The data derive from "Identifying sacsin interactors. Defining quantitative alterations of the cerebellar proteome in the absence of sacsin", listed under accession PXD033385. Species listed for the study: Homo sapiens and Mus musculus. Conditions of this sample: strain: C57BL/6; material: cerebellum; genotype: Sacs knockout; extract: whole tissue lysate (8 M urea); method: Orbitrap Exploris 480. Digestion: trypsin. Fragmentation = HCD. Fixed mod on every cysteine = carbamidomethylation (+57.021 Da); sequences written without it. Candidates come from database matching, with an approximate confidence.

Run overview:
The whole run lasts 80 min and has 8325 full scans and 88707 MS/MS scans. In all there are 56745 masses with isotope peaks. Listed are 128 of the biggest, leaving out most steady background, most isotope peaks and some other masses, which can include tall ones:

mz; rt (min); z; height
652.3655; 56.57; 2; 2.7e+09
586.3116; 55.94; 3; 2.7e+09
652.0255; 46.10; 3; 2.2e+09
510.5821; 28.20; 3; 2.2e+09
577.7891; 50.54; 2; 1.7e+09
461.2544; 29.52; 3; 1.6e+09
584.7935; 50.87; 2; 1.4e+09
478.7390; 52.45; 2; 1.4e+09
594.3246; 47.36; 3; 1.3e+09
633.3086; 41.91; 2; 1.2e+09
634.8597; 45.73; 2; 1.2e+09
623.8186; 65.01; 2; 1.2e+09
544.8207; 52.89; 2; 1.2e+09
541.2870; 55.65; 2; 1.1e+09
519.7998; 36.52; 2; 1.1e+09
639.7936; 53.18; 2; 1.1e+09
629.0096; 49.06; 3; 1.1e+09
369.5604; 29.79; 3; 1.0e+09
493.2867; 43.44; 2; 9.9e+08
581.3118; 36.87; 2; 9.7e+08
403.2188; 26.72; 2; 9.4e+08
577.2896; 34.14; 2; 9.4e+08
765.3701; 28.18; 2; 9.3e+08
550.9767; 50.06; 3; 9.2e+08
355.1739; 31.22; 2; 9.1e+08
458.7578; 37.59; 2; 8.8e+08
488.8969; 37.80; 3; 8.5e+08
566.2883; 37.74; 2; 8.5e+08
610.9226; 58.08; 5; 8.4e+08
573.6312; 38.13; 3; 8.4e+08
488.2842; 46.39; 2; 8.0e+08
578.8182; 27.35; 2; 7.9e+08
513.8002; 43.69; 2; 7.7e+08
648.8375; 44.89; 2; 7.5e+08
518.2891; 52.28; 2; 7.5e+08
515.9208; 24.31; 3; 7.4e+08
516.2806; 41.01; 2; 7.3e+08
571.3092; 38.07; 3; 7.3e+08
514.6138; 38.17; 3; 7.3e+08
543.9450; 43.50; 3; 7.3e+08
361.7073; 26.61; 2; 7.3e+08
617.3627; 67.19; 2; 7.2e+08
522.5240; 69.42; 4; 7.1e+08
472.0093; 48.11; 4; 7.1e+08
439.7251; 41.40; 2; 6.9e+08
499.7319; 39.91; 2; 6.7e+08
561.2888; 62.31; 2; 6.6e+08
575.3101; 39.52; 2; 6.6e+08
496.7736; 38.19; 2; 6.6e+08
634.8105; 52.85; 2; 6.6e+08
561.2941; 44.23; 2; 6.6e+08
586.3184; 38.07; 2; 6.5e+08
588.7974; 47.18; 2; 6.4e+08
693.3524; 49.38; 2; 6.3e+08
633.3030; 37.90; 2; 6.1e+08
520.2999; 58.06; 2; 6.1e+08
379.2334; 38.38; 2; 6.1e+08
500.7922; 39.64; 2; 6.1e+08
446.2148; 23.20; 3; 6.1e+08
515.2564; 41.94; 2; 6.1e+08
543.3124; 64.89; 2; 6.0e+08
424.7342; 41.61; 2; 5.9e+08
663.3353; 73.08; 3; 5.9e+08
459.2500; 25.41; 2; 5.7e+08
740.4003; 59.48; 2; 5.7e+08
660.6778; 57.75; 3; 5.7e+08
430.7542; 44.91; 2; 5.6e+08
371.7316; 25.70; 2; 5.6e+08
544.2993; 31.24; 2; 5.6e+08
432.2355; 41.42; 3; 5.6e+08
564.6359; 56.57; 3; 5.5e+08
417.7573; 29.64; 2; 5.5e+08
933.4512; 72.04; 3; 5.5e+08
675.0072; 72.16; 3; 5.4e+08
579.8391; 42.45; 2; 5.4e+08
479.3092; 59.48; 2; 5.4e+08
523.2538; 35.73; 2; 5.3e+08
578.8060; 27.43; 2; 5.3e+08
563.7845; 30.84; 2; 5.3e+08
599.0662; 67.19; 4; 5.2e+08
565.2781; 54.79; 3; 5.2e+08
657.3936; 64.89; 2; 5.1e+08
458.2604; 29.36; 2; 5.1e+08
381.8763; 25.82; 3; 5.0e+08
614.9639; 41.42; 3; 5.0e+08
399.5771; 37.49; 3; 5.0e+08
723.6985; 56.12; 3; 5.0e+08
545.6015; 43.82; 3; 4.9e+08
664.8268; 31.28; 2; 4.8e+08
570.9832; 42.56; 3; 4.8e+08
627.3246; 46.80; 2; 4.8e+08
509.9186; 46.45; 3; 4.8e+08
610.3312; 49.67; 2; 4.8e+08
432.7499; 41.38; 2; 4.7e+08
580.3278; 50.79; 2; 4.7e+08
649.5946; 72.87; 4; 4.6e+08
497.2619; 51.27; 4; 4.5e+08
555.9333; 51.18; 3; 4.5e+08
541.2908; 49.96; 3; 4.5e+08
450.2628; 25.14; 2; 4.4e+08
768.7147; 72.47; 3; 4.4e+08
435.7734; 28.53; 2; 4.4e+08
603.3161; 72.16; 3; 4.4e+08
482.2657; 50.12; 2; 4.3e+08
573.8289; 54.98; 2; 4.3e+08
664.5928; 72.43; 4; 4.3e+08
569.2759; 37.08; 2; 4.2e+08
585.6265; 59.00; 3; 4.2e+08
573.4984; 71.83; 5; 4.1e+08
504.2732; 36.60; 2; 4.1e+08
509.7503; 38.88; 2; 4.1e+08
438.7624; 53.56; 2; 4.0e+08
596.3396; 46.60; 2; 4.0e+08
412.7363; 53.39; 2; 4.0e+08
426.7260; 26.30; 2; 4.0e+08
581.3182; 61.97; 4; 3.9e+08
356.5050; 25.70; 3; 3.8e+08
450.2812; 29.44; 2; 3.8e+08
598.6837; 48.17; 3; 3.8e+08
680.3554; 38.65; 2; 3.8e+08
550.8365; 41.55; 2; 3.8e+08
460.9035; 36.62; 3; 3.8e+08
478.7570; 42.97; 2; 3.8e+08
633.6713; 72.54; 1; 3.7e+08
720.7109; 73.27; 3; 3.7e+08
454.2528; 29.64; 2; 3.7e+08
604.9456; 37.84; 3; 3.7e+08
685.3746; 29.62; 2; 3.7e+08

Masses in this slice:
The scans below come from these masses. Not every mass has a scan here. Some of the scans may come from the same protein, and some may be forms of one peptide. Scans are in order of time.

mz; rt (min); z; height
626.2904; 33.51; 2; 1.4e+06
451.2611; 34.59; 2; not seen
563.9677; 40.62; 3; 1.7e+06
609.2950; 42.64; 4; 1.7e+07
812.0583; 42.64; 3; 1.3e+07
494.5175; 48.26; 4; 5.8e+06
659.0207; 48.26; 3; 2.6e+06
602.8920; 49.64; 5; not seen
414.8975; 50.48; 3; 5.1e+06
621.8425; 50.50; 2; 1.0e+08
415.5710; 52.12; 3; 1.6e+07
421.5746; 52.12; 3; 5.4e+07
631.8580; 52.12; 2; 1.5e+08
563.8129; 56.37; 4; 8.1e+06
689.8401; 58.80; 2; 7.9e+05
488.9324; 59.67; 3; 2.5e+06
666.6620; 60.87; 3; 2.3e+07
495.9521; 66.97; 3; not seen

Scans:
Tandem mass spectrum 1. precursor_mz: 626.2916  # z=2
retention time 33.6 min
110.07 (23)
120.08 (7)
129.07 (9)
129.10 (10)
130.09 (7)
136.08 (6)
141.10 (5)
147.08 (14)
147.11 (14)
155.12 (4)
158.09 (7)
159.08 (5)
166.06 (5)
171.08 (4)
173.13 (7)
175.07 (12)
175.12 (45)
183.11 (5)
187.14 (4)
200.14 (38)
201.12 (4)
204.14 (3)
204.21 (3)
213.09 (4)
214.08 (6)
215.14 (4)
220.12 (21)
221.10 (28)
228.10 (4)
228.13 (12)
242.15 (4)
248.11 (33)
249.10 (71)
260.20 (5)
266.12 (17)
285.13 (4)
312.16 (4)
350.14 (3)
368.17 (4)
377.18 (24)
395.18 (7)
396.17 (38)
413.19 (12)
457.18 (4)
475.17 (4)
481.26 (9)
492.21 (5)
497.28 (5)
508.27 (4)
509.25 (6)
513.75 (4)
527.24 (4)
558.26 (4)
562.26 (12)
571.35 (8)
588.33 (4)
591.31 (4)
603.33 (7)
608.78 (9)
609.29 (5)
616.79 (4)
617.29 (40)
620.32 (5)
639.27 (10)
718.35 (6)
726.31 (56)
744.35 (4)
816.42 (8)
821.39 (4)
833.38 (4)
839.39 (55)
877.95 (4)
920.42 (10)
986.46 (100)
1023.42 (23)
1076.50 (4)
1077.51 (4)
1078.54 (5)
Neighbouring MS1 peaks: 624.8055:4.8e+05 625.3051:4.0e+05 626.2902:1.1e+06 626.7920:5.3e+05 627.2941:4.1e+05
Peak labels: 175.12 (y(1) +R), 377.18 (y(3) +SD), 492.21 (y(4) +D), 639.27 (y(5) +F), 726.31 (y(6) +S), 839.39 (y(7) +I), 986.46 (y(8) +F), 562.26 (y(9)++ +H), 266.12 (b(2) +QH), 413.19 (b(3) +F), 158.09 (y(1)-NH3), 248.11 (b(2)-H2O), 249.10 (b(2)-NH3), 395.18 (b(3)-H2O), 396.17 (b(3)-NH3), 508.27 (b(4)-H2O), 509.25 (b(4)-NH3), 617.29 (prec-H2O++), 173.13 (int IS-CO), 183.11 (int IS-H2O), 201.12 (int IS), 285.13 (int HF), 350.14 (int SFD), 110.07 (imm H), 120.08 (imm F)
Peptide matches:
1. QHFISFDSDR [firm]
Protein: Sorcin (Sri, Q6P069)

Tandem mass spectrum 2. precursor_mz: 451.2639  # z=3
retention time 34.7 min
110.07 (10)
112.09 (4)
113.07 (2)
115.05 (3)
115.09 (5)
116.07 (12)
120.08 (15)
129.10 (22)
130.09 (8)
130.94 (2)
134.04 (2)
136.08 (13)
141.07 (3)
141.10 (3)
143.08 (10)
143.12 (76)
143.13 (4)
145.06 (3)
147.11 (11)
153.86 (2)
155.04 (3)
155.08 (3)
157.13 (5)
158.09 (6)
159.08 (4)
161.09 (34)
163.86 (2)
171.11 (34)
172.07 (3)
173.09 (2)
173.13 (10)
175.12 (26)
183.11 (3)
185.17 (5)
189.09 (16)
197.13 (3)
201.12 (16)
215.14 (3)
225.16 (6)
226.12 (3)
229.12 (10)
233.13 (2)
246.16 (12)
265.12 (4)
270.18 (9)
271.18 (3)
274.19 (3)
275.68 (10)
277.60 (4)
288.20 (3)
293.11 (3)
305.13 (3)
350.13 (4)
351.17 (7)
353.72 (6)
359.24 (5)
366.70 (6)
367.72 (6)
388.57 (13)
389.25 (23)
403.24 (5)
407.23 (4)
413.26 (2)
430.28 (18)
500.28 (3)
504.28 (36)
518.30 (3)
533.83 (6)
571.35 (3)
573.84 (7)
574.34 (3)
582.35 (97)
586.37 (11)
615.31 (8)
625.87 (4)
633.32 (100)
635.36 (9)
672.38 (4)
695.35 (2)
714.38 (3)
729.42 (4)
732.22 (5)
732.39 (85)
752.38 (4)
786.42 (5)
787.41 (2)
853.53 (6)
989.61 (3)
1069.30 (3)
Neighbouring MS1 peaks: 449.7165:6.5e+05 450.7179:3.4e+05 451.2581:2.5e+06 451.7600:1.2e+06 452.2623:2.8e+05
Peak labels: 175.12 (y(1) +R), 246.16 (y(2) +A), 359.24 (y(3) +L), 430.28 (y(4) +A), 586.37 (y(6) +GV), 853.53 (y(9) +GPL), 533.83 (y(11)++ +GR), 582.35 (y(12)++ +P), 388.57 (y(12)+++), 625.87 (y(13)++ +S), 189.09 (b(2) +TS), 158.09 (y(1)-NH3), 573.84 (y(12)-NH3++), 161.09 (a(2)), 270.18 (int LGV), 112.09 (imm R-NH3)
Peptide matches:
1. TSPGRGPLGVALAR [firm]
Protein: Inactive phospholipase C-like protein 2 (Plcl2, Q8K394)

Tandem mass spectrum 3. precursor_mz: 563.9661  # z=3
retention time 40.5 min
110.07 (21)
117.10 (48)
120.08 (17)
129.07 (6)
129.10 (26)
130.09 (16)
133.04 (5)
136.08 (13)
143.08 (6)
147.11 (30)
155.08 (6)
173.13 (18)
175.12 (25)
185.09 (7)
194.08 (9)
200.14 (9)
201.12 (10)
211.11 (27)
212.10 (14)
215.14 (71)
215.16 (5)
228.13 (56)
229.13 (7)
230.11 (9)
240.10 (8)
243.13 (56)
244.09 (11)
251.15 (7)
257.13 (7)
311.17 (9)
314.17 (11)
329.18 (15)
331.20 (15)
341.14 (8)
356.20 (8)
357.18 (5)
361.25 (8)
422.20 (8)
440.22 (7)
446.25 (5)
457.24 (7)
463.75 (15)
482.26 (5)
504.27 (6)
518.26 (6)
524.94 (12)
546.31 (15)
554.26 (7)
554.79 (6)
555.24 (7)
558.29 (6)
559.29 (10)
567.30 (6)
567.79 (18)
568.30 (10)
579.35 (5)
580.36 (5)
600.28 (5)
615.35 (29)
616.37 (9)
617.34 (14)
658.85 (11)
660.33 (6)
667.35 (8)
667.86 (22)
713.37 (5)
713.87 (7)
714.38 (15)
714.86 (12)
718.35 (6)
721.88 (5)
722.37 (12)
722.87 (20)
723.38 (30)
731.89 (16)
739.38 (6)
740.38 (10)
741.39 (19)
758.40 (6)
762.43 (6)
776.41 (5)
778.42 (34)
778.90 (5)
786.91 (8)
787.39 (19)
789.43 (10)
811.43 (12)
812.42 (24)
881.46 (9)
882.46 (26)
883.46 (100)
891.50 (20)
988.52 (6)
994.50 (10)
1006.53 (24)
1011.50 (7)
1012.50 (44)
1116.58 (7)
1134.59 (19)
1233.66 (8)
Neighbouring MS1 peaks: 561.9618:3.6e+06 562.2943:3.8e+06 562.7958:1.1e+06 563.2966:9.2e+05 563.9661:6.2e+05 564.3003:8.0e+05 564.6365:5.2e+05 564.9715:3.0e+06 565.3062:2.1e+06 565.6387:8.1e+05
Peak labels: no assignments
Peptide matches: no peptide assigned

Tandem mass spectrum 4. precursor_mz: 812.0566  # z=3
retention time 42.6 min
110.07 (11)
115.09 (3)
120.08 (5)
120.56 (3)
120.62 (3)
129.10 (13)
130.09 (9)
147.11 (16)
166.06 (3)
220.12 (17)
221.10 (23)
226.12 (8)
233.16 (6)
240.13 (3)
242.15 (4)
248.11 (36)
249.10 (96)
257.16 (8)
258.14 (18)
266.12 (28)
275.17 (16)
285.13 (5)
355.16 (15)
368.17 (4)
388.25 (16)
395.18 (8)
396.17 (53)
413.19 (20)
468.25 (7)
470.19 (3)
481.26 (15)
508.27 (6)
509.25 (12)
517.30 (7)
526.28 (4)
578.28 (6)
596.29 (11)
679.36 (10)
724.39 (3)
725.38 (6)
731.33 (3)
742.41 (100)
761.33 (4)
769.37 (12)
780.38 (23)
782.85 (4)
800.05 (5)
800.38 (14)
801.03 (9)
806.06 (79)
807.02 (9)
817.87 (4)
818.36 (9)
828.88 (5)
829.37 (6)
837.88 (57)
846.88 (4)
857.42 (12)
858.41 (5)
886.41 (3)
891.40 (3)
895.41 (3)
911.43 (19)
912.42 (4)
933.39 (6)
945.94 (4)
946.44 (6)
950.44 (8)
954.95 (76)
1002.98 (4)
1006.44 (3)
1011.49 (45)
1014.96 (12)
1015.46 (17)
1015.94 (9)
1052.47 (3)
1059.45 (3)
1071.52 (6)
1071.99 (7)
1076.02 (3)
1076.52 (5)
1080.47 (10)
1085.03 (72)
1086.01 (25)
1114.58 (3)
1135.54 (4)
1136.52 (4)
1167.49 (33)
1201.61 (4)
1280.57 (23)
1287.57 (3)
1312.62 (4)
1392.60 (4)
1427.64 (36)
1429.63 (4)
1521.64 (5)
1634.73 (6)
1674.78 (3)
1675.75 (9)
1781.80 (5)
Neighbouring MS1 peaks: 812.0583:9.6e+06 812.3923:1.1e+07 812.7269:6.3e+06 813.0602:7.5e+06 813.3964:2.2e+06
Compared with scan 1, the neutral mass is about 1182.58 Da heavier. Recurring here: scan 1's b(2) and b(3). Shifted by that mass: scan 1's y(4) to 1674.78 (y(15) here).
Peak labels: 147.11 (y(1) +K), 275.17 (y(2) +Q), 388.25 (y(3) +L), 517.30 (y(4) +E), 742.41 (y(6) +PQ), 1114.58 (y(10)), 1201.61 (y(11) +S), 679.36 (y(12)++ +R), 780.38 (y(14)++ +SD), 1674.78 (y(15) +D), 911.43 (y(16)++ +F), 954.95 (y(17)++ +S), 1011.49 (y(18)++ +I), 1085.03 (y(19)++ +F), 769.37 (y(20)+++ +H), 266.12 (b(2) +QH), 413.19 (b(3) +F), 526.28 (b(4) +I), 846.88 (b(15)++), 895.41 (b(16)++ +P), 129.10 (y(1)-H2O), 130.09 (y(1)-NH3), 257.16 (y(2)-H2O), 258.14 (y(2)-NH3), 724.39 (y(6)-H2O), 725.38 (y(6)-NH3), 945.94 (y(17)-H2O++), 946.44 (y(17)-NH3++), 1002.98 (y(18)-NH3++), 1076.02 (y(19)-H2O++), 1076.52 (y(19)-NH3++), 248.11 (b(2)-H2O), 249.10 (b(2)-NH3), 395.18 (b(3)-H2O), 396.17 (b(3)-NH3), 508.27 (b(4)-H2O), 509.25 (b(4)-NH3), 1059.45 (b(9)-H2O), 731.33 (b(13)-NH3++), 1675.75 (b(15)-NH3), 837.88 (b(15)-H2O++), 886.41 (b(16)-H2O++), 950.44 (b(17)-H2O++), 1014.96 (b(18)-H2O++), 1015.46 (b(18)-NH3++), 1071.99 (b(19)-NH3++), 1135.54 (b(20)-H2O++), 806.06 (prec-H2O+++), 226.12 (int PQ), 242.15 (int LQ), 285.13 (int HF), 355.16 (int PQE), 468.25 (int PQEL), 470.19 (int DPQE), 110.07 (imm H), 120.08 (imm F)
Peptide matches:
1. QHFISFDSDRSGTVDPQELQK [firm]
Protein: Sorcin (Sri, Q6P069)

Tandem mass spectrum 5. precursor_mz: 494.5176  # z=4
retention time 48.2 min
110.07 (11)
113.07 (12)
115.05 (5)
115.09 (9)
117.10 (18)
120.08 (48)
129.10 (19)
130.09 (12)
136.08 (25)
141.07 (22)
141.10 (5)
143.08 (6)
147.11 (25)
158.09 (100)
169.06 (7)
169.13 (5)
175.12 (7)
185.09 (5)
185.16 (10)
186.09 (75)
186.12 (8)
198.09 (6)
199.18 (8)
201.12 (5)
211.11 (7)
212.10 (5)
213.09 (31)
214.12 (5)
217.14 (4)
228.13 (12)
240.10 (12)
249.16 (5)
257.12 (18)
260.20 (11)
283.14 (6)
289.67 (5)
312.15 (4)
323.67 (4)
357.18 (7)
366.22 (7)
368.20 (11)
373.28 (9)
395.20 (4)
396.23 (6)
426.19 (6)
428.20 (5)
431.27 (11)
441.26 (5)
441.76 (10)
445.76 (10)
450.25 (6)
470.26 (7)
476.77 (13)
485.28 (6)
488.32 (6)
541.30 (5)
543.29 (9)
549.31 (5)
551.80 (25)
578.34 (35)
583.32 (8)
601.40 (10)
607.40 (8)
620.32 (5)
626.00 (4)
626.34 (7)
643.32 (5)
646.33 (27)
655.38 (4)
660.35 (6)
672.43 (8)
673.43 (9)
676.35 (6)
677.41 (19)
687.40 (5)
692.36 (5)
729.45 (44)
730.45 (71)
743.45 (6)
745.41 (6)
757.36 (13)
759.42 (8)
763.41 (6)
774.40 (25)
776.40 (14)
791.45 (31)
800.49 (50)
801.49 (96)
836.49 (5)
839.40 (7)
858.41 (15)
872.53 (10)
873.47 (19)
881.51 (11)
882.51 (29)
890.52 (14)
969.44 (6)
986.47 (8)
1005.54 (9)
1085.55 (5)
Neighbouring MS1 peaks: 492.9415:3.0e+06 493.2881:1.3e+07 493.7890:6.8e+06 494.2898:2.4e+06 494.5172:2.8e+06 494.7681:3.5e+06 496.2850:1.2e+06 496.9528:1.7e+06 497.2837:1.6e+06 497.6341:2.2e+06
Peak labels: 147.11 (y(1) +K), 431.27 (y(3) +QR), 578.34 (y(4) +F), 289.67 (y(4)++), 677.41 (y(5) +V), 791.45 (y(6) +N), 396.23 (y(6)++), 890.52 (y(7) +V), 445.76 (y(7)++), 1005.54 (y(8) +D), 551.80 (y(9)++ +P), 368.20 (y(9)+++), 583.32 (y(14)+++), 626.00 (y(15)+++ +Q), 228.13 (b(2) +VQ), 646.33 (b(5) +FRD), 323.67 (b(5)++), 759.42 (b(6) +L), 873.47 (b(7) +N), 1085.55 (b(9) +PD), 129.10 (y(1)-H2O), 130.09 (y(1)-NH3), 543.29 (y(9)-NH3++), 211.11 (b(2)-NH3), 312.15 (int PDV), 120.08 (imm F)
Peptide matches:
1. VQFRDLNPDVNVFQRK [firm]
Protein: V-type proton ATPase 116 kDa subunit a 1 (Atp6v0a1, Q9Z1G4)
Likely interfering peptide: NAAGALDLLK (2+, m/z 493.29): 186.09 (b(2)), 257.12 (b(3)), 260.20 (y(2)), 373.28 (y(3)), 672.43 (y(6)), 729.45 (y(7)), 800.49 (y(8))

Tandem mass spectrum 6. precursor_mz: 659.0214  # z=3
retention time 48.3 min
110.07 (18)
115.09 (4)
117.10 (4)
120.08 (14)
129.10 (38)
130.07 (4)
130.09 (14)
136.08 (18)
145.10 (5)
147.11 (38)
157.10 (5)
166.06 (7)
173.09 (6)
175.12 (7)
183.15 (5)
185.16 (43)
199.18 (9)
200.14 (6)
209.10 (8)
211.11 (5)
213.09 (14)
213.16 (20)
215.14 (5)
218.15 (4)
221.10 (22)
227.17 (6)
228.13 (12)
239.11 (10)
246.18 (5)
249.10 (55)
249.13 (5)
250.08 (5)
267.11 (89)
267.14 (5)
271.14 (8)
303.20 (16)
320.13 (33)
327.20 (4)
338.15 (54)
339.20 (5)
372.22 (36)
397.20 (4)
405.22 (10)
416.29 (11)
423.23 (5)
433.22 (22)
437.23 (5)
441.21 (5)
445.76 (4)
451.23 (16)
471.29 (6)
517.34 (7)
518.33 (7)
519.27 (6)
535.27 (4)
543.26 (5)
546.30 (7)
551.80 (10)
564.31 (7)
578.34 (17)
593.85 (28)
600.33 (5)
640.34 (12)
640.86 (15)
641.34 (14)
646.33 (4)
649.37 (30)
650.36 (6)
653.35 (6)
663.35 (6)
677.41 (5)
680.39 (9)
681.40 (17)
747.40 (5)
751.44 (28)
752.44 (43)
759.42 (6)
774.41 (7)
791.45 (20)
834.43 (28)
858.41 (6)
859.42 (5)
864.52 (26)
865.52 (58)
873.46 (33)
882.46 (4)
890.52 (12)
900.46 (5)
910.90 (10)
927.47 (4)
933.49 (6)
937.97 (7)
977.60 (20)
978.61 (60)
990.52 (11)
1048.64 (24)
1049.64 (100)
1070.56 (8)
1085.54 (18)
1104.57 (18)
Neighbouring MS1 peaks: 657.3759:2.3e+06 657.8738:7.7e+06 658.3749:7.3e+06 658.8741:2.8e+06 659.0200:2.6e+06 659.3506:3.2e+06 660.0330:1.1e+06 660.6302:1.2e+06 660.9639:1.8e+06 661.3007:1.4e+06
The same neutral mass as scan 5, in a different charge state and at about the same time. Shared peaks include that scan's b(9), y(1), y(4), y(5), y(6), y(7), y(7)++ and y(9)++.
Peak labels: 147.11 (y(1) +K), 578.34 (y(4) +FQR), 677.41 (y(5) +V), 791.45 (y(6) +N), 890.52 (y(7) +V), 445.76 (y(7)++), 551.80 (y(9)++ +PD), 228.13 (b(2) +VQ), 646.33 (b(5) +FRD), 759.42 (b(6) +L), 873.46 (b(7) +N), 437.23 (b(7)++), 1085.54 (b(9) +PD), 129.10 (y(1)-H2O), 130.09 (y(1)-NH3), 211.11 (b(2)-NH3), 200.14 (a(2)), 653.35 (prec-NH3+++), 120.08 (imm F)
Peptide matches:
1. VQFRDLNPDVNVFQRK [good]
Protein: V-type proton ATPase 116 kDa subunit a 1 (Atp6v0a1, Q9Z1G4)
Likely interfering peptide: EHALLAYTLGVK (2+, m/z 657.87): 246.18 (y(2)), 267.11 (b(2)), 303.20 (y(3)), 338.15 (b(3)), 416.29 (y(4)), 451.23 (b(4)), 564.31 (b(5)), 680.39 (y(6)), 751.44 (y(7)), 864.52 (y(8)), 977.60 (y(9)), 1048.64 (y(10))

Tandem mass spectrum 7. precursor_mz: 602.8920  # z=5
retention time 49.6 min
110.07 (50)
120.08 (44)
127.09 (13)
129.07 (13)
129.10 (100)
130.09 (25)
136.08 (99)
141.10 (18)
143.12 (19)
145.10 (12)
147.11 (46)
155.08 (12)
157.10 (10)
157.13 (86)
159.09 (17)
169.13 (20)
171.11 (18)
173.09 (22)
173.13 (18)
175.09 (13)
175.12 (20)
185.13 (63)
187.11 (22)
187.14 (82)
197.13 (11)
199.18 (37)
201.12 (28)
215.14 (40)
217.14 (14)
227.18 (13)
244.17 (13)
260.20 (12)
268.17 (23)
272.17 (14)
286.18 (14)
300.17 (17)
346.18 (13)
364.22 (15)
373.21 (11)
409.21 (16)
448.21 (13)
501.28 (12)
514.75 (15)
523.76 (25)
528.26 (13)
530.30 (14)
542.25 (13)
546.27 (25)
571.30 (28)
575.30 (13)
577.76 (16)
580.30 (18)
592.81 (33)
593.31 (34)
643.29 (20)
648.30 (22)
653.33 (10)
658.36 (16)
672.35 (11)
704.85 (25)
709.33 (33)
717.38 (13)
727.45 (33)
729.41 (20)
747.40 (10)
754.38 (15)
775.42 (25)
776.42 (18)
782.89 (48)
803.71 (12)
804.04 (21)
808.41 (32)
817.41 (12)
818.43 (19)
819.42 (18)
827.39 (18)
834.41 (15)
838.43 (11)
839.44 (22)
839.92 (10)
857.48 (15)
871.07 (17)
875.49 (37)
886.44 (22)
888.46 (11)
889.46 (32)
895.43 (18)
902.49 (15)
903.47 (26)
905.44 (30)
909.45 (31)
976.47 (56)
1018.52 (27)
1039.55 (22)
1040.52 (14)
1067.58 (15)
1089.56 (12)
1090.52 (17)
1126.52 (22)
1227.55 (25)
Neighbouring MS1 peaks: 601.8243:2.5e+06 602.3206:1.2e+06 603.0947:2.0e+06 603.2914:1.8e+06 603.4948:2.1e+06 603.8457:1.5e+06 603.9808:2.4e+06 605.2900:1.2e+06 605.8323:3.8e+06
Peak labels: 147.11 (y(1) +K), 409.21 (y(3) +FD), 546.27 (y(4) +H), 709.33 (y(5) +Y), 808.41 (y(6) +V), 895.43 (y(7) +S), 448.21 (y(7)++), 1126.52 (y(10) +SGS), 1227.55 (y(11) +T), 803.71 (y(21)+++), 827.39 (y(22)+++ +A), 871.07 (y(23)+++ +M), 185.13 (b(2) +LA), 286.18 (b(3) +T), 530.30 (b(5) +LM), 129.10 (y(1)-H2O), 130.09 (y(1)-NH3), 528.26 (y(4)-H2O), 268.17 (b(3)-H2O), 157.13 (a(2)), 346.18 (int TLM), 110.07 (imm H), 120.08 (imm F), 136.08 (imm Y), 804.04 (y(21)+++ M+1)
Peptide matches:
1. LATLMATEEGRPHFEVTSGSSVYHFDK selected as M+1 [fair]
2. LATLMATEEGR(+0.98)PHFEVTSGSSVYHFDK [speculative]
A deamidated peptide is hard to tell from a heavier isotope of the unmodified one.
Protein: Histone-lysine N-methyltransferase SETD7 (Setd7, Q8VHL1), if the peptide is right

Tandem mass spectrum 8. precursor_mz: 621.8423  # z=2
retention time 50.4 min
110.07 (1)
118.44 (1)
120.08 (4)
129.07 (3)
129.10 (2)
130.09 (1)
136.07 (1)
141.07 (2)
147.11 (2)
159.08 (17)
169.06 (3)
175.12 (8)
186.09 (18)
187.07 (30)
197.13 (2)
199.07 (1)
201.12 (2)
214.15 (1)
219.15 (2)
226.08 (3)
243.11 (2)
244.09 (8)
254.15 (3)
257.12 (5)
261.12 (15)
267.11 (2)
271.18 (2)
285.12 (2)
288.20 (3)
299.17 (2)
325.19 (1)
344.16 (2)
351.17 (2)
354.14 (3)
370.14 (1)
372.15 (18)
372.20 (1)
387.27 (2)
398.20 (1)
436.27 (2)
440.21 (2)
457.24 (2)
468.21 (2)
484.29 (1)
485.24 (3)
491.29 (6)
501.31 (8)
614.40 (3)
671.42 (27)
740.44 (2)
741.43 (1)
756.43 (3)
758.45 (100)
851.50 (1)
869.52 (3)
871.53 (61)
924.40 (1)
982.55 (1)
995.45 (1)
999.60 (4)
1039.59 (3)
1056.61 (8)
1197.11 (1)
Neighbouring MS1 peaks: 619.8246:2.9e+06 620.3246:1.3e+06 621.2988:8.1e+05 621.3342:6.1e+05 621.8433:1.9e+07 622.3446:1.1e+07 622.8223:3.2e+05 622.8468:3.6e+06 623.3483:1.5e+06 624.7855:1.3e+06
Peak labels: 175.12 (y(1) +R), 288.20 (y(2) +L), 387.27 (y(3) +V), 501.31 (y(4) +N), 614.40 (y(5) +L), 671.42 (y(6) +G), 758.45 (y(7) +S), 871.53 (y(8) +I), 436.27 (y(8)++), 999.60 (y(9) +Q), 1056.61 (y(10) +G), 187.07 (b(2) +DA), 244.09 (b(3) +G), 372.15 (b(4) +Q), 485.24 (b(5) +I), 271.18 (y(2)-NH3), 484.29 (y(4)-NH3), 740.44 (y(7)-H2O), 741.43 (y(7)-NH3), 491.29 (y(9)-H2O++), 1039.59 (y(10)-NH3), 169.06 (b(2)-H2O), 226.08 (b(3)-H2O), 354.14 (b(4)-H2O), 468.21 (b(5)-NH3), 159.08 (a(2)), 344.16 (a(4)), 457.24 (a(5)), 129.07 (int AG), 186.09 (int GQ), 201.12 (int IS), 257.12 (int AGQ), 299.17 (int GQI)
Peptide matches:
1. DAGQISGLNVLR [firm]
Protein: Stress-70 protein, mitochondrial (Hspa9, P38647)

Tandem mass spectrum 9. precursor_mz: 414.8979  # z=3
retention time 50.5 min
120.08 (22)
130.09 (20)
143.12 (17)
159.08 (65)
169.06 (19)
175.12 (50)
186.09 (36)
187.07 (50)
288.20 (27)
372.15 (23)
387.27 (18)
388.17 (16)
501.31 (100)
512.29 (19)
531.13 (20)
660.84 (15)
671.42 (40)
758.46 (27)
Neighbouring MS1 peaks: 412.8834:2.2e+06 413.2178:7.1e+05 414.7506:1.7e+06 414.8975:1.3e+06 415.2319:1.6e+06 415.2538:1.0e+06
The same neutral mass as scan 8, at another charge and at about the same time. The peaks in common include that scan's b(2), b(4), y(1), y(2), y(3), y(4), y(6) and y(7).
Peak labels: 175.12 (y(1) +R), 288.20 (y(2) +L), 387.27 (y(3) +V), 501.31 (y(4) +N), 671.42 (y(6) +GL), 758.46 (y(7) +S), 187.07 (b(2) +DA), 372.15 (b(4) +GQ), 169.06 (b(2)-H2O), 159.08 (a(2)), 186.09 (int GQ)
Peptide matches:
1. DAGQISGLNVLR [firm]
Protein: Stress-70 protein, mitochondrial (Hspa9, P38647)

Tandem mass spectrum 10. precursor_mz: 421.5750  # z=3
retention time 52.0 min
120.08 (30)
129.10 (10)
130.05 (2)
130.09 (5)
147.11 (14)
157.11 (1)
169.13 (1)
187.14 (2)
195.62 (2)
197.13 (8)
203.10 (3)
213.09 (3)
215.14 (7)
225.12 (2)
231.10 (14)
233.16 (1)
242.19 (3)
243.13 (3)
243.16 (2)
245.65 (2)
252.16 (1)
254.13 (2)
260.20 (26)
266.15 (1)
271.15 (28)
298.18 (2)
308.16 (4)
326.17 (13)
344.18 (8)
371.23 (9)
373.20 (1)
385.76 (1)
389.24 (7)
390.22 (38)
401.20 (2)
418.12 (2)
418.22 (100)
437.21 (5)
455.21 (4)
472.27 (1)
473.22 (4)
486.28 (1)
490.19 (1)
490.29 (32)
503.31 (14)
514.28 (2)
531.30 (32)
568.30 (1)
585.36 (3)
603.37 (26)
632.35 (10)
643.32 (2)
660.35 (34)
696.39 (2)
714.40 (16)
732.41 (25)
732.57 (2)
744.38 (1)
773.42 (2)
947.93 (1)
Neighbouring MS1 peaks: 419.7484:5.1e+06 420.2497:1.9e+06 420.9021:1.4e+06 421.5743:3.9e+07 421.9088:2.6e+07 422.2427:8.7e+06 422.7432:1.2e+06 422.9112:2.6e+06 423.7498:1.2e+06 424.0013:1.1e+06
Peak labels: 147.11 (y(1) +K), 260.20 (y(2) +L), 389.24 (y(3) +E), 490.29 (y(4) +T), 245.65 (y(4)++), 603.37 (y(5) +L), 732.41 (y(6) +E), 271.15 (b(2) +RN), 418.22 (b(3) +F), 531.30 (b(4) +L), 266.15 (b(4)++), 660.35 (b(5) +E), 129.10 (y(1)-H2O), 130.09 (y(1)-NH3), 242.19 (y(2)-H2O), 371.23 (y(3)-H2O), 472.27 (y(4)-H2O), 585.36 (y(5)-H2O), 714.40 (y(6)-H2O), 254.13 (b(2)-NH3), 401.20 (b(3)-NH3), 514.28 (b(4)-NH3), 643.32 (b(5)-NH3), 390.22 (a(3)), 503.31 (a(4)), 632.35 (a(5)), 187.14 (int LT-CO), 197.13 (int LT-H2O), 203.10 (int TE-CO), 213.09 (int TE-H2O), 215.14 (int LT), 225.12 (int LE-H2O), 231.10 (int TE), 243.13 (int LE), 326.17 (int ELT-H2O), 344.18 (int ELT), 473.22 (int ELTE), 120.08 (imm F)
Peptide matches:
1. RNFLELTELK [firm]
Protein: V-type proton ATPase 116 kDa subunit a 1 (Atp6v0a1, Q9Z1G4)

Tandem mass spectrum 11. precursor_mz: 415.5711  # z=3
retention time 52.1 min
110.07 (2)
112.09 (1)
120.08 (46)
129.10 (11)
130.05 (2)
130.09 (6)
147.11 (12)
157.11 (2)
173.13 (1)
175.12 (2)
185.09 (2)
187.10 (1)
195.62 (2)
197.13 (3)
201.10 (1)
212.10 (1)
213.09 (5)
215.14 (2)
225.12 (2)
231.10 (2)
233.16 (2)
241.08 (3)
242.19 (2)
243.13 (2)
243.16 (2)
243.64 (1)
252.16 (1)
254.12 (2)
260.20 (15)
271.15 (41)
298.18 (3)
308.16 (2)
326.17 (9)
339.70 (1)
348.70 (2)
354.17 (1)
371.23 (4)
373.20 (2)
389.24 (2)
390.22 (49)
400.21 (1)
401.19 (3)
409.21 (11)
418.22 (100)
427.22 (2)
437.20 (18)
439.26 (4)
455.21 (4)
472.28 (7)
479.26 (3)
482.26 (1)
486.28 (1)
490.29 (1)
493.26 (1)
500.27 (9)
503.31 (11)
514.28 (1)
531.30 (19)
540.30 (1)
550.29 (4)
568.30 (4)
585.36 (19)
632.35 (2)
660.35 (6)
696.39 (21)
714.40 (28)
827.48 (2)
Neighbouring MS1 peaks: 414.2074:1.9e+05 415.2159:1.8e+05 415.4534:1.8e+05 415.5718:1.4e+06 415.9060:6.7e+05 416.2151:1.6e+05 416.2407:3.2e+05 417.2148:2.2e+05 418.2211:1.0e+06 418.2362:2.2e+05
Compared with scan 10, this peptide measures about 18.01 Da lighter. The peaks in common include scan 10's b(2), b(3), b(4), b(5), y(1), y(2) and y(3). Moved by the same mass: scan 10's y(4) to 472.28, y(5) to 585.36, y(6) to 714.40.
Peak labels: 147.11 (y(1) +K), 260.20 (y(2) +L), 389.24 (y(3) +E), 472.28 (y(4) +T(-18.01)), 585.36 (y(5) +L), 714.40 (y(6) +E), 827.48 (y(7) +L), 271.15 (b(2) +RN), 418.22 (b(3) +F), 531.30 (b(4) +L), 660.35 (b(5) +E), 493.26 (b(8)++ +LT(-18.01)E), 129.10 (y(1)-H2O), 130.09 (y(1)-NH3), 242.19 (y(2)-H2O), 371.23 (y(3)-H2O), 696.39 (y(6)-H2O), 348.70 (y(6)-H2O++), 254.12 (b(2)-NH3), 400.21 (b(3)-H2O), 401.19 (b(3)-NH3), 201.10 (b(3)-NH3++), 514.28 (b(4)-NH3), 390.22 (a(3)), 503.31 (a(4)), 632.35 (a(5)), 185.09 (int T(-18.01)E-CO), 197.13 (int LT(-18.01)), 213.09 (int T(-18.01)E), 308.16 (int ELT(-18.01)-H2O), 326.17 (int ELT(-18.01)), 439.26 (int LELT(-18.01)), 455.21 (int ELT(-18.01)E), 112.09 (imm R-NH3), 120.08 (imm F)
Peptide matches:
1. RNFLELT(-18.01)ELK [fair]
2. RNFLELTE(-18.01)LK [speculative]
The fragments leave the site open.
Protein: V-type proton ATPase 116 kDa subunit a 1 (Atp6v0a1, Q9Z1G4)

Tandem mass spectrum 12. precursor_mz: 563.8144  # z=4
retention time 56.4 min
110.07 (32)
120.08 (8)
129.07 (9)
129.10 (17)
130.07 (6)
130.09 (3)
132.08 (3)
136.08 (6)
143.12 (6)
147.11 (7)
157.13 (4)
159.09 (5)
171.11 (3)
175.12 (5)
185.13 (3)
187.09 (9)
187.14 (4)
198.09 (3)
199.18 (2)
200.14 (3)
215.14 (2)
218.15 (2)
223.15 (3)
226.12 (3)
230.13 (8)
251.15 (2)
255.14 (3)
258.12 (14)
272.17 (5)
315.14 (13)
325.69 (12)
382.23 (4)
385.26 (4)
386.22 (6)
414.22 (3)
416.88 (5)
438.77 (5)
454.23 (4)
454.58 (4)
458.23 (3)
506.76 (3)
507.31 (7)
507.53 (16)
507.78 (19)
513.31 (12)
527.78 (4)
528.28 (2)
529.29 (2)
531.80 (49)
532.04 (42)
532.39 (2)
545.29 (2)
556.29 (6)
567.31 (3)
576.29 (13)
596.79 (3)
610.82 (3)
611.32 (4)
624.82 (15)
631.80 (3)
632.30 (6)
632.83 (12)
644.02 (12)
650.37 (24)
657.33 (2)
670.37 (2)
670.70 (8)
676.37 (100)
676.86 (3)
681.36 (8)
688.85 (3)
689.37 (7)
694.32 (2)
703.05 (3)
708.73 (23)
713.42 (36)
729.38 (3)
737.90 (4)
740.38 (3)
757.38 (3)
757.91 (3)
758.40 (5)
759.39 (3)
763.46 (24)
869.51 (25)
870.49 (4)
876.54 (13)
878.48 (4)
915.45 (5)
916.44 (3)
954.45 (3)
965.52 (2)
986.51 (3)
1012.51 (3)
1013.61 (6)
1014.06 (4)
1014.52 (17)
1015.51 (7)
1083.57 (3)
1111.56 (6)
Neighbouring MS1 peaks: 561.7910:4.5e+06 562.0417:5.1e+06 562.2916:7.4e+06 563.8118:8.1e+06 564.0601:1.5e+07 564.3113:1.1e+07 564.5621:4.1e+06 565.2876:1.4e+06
Peak labels: 175.12 (y(1) +R), 272.17 (y(2) +P), 385.26 (y(3) +L), 513.31 (y(4) +Q), 650.37 (y(5) +H), 325.69 (y(5)++), 763.46 (y(6) +L), 382.23 (y(6)++), 876.54 (y(7) +L), 438.77 (y(7)++), 507.31 (y(8)++ +H), 644.02 (y(16)+++), 1014.06 (y(17)++ +P), 676.37 (y(17)+++), 507.53 (y(17)++++), 708.73 (y(18)+++ +P), 531.80 (y(18)++++), 129.07 (b(2) +GA), 226.12 (b(3) +P), 688.85 (b(13)++), 255.14 (y(2)-NH3), 110.07 (imm H), 136.08 (imm Y), 159.09 (imm W), 507.78 (y(17)++++ M+1), 532.04 (y(18)++++ M+1)
Peptide matches:
1. GAPPGYRPSAWVHLLHQLPR [good]
Protein: Protein tweety homolog 1 (Ttyh1, Q9D3A9)

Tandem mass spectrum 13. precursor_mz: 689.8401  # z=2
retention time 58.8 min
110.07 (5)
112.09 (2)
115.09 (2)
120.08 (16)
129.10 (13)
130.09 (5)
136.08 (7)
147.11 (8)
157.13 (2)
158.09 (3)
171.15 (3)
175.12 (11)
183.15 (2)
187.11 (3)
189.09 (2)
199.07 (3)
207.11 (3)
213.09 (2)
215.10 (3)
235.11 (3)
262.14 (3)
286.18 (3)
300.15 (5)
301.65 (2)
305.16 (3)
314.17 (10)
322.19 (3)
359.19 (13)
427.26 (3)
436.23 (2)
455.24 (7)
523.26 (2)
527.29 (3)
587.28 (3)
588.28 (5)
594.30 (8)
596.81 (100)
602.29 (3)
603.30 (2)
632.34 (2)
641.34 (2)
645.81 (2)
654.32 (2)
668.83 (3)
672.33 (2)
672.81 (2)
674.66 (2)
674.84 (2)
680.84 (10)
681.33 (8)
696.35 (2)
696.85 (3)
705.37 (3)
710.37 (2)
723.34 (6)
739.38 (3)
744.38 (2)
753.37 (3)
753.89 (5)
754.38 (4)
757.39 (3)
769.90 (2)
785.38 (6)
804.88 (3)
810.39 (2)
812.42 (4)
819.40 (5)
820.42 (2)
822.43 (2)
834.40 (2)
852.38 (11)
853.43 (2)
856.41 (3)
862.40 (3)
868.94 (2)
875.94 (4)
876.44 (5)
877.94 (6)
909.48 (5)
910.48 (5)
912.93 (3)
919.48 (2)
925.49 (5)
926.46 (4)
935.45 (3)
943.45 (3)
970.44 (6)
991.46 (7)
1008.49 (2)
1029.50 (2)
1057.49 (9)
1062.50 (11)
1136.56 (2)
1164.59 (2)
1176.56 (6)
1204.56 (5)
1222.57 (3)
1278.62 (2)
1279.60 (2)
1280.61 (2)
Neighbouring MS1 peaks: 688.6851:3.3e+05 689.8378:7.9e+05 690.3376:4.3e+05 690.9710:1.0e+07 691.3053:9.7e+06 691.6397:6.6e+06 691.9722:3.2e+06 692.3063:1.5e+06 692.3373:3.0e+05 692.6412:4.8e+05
Peak labels: 175.12 (y(1) +R), 322.19 (y(2) +F), 436.23 (y(3) +N), 523.26 (y(4) +S), 594.30 (y(5) +A), 723.34 (y(6) +E), 852.38 (y(7) +E), 1008.49 (y(8) +R), 596.81 (y(10)++ +IA), 654.32 (y(11)++ +D), 300.15 (b(3) +ADI), 527.29 (b(5) +AR), 785.38 (b(7) +EE), 856.41 (b(8) +A), 943.45 (b(9) +S), 1057.49 (b(10) +N), 1204.56 (b(11) +F), 158.09 (y(1)-NH3), 305.16 (y(2)-NH3), 991.46 (y(8)-NH3), 1062.50 (y(9)-NH3), 645.81 (y(11)-NH3++), 1029.50 (a(10)), 1176.56 (a(11)), 680.84 (prec-H2O++), 681.33 (prec-NH3++), 112.09 (imm R-NH3), 120.08 (imm F)
Peptide matches:
1. ADIAREEASNFR [firm]
Protein: Proteasome subunit alpha type-3 (Psma3, O70435)

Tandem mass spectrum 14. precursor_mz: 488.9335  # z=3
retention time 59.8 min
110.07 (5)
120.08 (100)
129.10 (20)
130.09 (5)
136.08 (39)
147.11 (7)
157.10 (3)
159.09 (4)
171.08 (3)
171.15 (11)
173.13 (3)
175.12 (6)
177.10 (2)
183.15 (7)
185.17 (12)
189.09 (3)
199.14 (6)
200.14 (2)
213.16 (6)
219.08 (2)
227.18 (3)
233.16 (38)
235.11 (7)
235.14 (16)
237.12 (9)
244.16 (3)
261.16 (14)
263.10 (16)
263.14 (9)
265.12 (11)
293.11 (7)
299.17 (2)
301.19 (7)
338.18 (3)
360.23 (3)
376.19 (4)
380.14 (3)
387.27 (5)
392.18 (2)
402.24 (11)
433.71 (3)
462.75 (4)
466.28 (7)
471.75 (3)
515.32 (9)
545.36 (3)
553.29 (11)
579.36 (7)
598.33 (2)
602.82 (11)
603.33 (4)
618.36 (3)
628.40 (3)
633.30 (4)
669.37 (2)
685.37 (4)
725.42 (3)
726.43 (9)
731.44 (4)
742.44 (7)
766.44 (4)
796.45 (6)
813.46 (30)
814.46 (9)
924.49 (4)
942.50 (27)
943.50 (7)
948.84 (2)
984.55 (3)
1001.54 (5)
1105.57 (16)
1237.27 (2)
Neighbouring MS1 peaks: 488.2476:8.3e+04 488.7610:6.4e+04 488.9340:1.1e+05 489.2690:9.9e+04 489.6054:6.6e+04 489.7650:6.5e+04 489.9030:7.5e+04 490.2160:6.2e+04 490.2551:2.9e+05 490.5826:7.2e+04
Peak labels: 147.11 (y(1) +K), 466.28 (y(3) +YR), 579.36 (y(4) +L), 726.43 (y(5) +F), 813.46 (y(6) +S), 942.50 (y(7) +E), 471.75 (y(7)++), 1105.57 (y(8) +Y), 553.29 (y(8)++), 602.82 (y(9)++ +V), 261.16 (b(2) +FL), 360.23 (b(3) +V), 129.10 (y(1)-H2O), 130.09 (y(1)-NH3), 796.45 (y(6)-NH3), 924.49 (y(7)-H2O), 462.75 (y(7)-H2O++), 233.16 (a(2)), 185.17 (int LV-CO), 213.16 (int LV), 235.11 (int SF), 235.14 (int VY-CO), 263.14 (int VY), 265.12 (int YE-CO), 293.11 (int YE), 392.18 (int VYE), 120.08 (imm F), 136.08 (imm Y)
Peptide matches:
1. FLVYESFLYRK [firm]
Protein: FLYWCH-type zinc finger-containing protein 1 (Flywch1, Q8CI03)

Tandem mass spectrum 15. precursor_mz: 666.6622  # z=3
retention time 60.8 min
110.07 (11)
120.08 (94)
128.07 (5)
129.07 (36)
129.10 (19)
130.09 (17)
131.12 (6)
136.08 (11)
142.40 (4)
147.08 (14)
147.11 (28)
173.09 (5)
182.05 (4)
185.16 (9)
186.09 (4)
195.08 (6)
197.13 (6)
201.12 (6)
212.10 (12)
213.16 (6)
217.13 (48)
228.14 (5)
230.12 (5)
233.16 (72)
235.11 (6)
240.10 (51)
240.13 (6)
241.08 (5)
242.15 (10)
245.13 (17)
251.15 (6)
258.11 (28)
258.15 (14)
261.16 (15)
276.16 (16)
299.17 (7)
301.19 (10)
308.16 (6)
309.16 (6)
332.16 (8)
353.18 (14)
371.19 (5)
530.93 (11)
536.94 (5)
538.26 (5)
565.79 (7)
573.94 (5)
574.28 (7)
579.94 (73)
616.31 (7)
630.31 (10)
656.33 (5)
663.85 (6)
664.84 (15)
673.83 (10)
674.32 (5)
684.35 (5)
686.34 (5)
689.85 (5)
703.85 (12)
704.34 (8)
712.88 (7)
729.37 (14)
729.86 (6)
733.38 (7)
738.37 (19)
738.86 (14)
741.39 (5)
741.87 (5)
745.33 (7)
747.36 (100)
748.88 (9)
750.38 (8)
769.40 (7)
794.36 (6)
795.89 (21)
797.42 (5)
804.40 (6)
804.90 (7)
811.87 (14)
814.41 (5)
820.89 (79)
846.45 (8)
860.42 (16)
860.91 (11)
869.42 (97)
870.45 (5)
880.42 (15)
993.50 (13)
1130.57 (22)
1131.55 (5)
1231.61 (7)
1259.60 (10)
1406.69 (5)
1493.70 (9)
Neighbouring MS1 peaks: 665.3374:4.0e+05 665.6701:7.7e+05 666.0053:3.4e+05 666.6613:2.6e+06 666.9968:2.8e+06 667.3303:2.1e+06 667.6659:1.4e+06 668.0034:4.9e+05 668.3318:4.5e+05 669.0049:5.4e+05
Peak labels: 538.26 (y(4)), 880.42 (y(7) +REG), 993.50 (y(8) +I), 1130.57 (y(9) +H), 565.79 (y(9)++), 1259.60 (y(10) +E), 630.31 (y(10)++), 1406.69 (y(11) +F), 1493.70 (y(12) +S), 747.36 (y(12)++), 820.89 (y(13)++ +F), 869.42 (y(14)++ +P), 579.94 (y(14)+++), 261.16 (b(2) +FL), 811.87 (y(13)-H2O++), 860.42 (y(14)-H2O++), 860.91 (y(14)-NH3++), 233.16 (a(2)), 217.13 (int PF-CO), 235.11 (int FS), 245.13 (int PF), 251.15 (int HI), 332.16 (int PFS), 745.33 (int PFSFEH), 110.07 (imm H), 120.08 (imm F)
Peptide matches:
1. FLPFSFEHIREGKFDE [firm]
Protein: V-type proton ATPase 116 kDa subunit a 1 (Atp6v0a1, Q9Z1G4)

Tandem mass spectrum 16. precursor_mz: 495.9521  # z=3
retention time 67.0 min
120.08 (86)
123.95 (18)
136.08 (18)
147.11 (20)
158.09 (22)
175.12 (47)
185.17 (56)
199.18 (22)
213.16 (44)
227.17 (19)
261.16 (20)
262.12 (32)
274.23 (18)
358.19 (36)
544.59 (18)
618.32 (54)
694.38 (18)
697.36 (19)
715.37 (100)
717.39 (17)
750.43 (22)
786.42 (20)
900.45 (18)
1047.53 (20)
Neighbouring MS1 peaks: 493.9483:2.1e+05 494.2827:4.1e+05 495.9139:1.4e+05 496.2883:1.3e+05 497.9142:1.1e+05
Peak labels: 175.12 (y(1) +R), 618.32 (y(5)), 715.37 (y(6) +P), 358.19 (y(6)++), 786.42 (y(7) +A), 900.45 (y(8) +N), 1047.53 (y(9) +F), 213.16 (b(2) +VL), 158.09 (y(1)-NH3), 697.36 (y(6)-H2O), 185.17 (a(2)), 199.18 (int LI-CO), 227.17 (int LI), 261.16 (int IF), 262.12 (int FN), 120.08 (imm F)
Peptide matches:
1. VLIIFNAPSLQDR [firm]
Protein: IQ motif and SEC7 domain-containing protein 2 (Iqsec2, Q5DU25)

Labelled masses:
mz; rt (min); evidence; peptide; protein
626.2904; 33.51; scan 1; QHFISFDSDR; Sri
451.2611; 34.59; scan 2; TSPGRGPLGVALAR; Plcl2
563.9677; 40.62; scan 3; unknown; -
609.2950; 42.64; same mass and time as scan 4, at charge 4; QHFISFDSDRSGTVDPQELQK; Sri
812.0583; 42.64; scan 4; QHFISFDSDRSGTVDPQELQK; Sri
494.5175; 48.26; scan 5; VQFRDLNPDVNVFQRK; Atp6v0a1
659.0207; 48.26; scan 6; VQFRDLNPDVNVFQRK; Atp6v0a1
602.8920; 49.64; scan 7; LATLMATEEGRPHFEVTSGSSVYHFDK selected as M+1 (uncertain); Setd7, if the peptide is right
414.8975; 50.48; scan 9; DAGQISGLNVLR; Hspa9
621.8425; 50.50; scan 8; DAGQISGLNVLR; Hspa9
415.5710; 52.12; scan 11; RNFLELT(-18.01)ELK (site uncertain); Atp6v0a1
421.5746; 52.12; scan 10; RNFLELTELK; Atp6v0a1
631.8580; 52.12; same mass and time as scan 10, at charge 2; RNFLELTELK; Atp6v0a1
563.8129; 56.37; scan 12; GAPPGYRPSAWVHLLHQLPR; Ttyh1
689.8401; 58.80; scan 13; ADIAREEASNFR; Psma3
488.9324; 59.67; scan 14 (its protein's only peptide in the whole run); FLVYESFLYRK; Flywch1 (rests on one peptide)
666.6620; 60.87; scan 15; FLPFSFEHIREGKFDE; Atp6v0a1
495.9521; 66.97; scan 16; VLIIFNAPSLQDR; Iqsec2

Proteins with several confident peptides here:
- Scans 1 and 4: 2 peptides of Sorcin (Sri, Q6P069). These scans cover residues 107-127 of its 198 residues.
- Scans 5, 6, 10, 11 and 15: 3 peptides of V-type proton ATPase 116 kDa subunit a 1 (Atp6v0a1, Q9Z1G4). These scans cover residues 35-50, 120-129 and 824-839 of its 839 residues.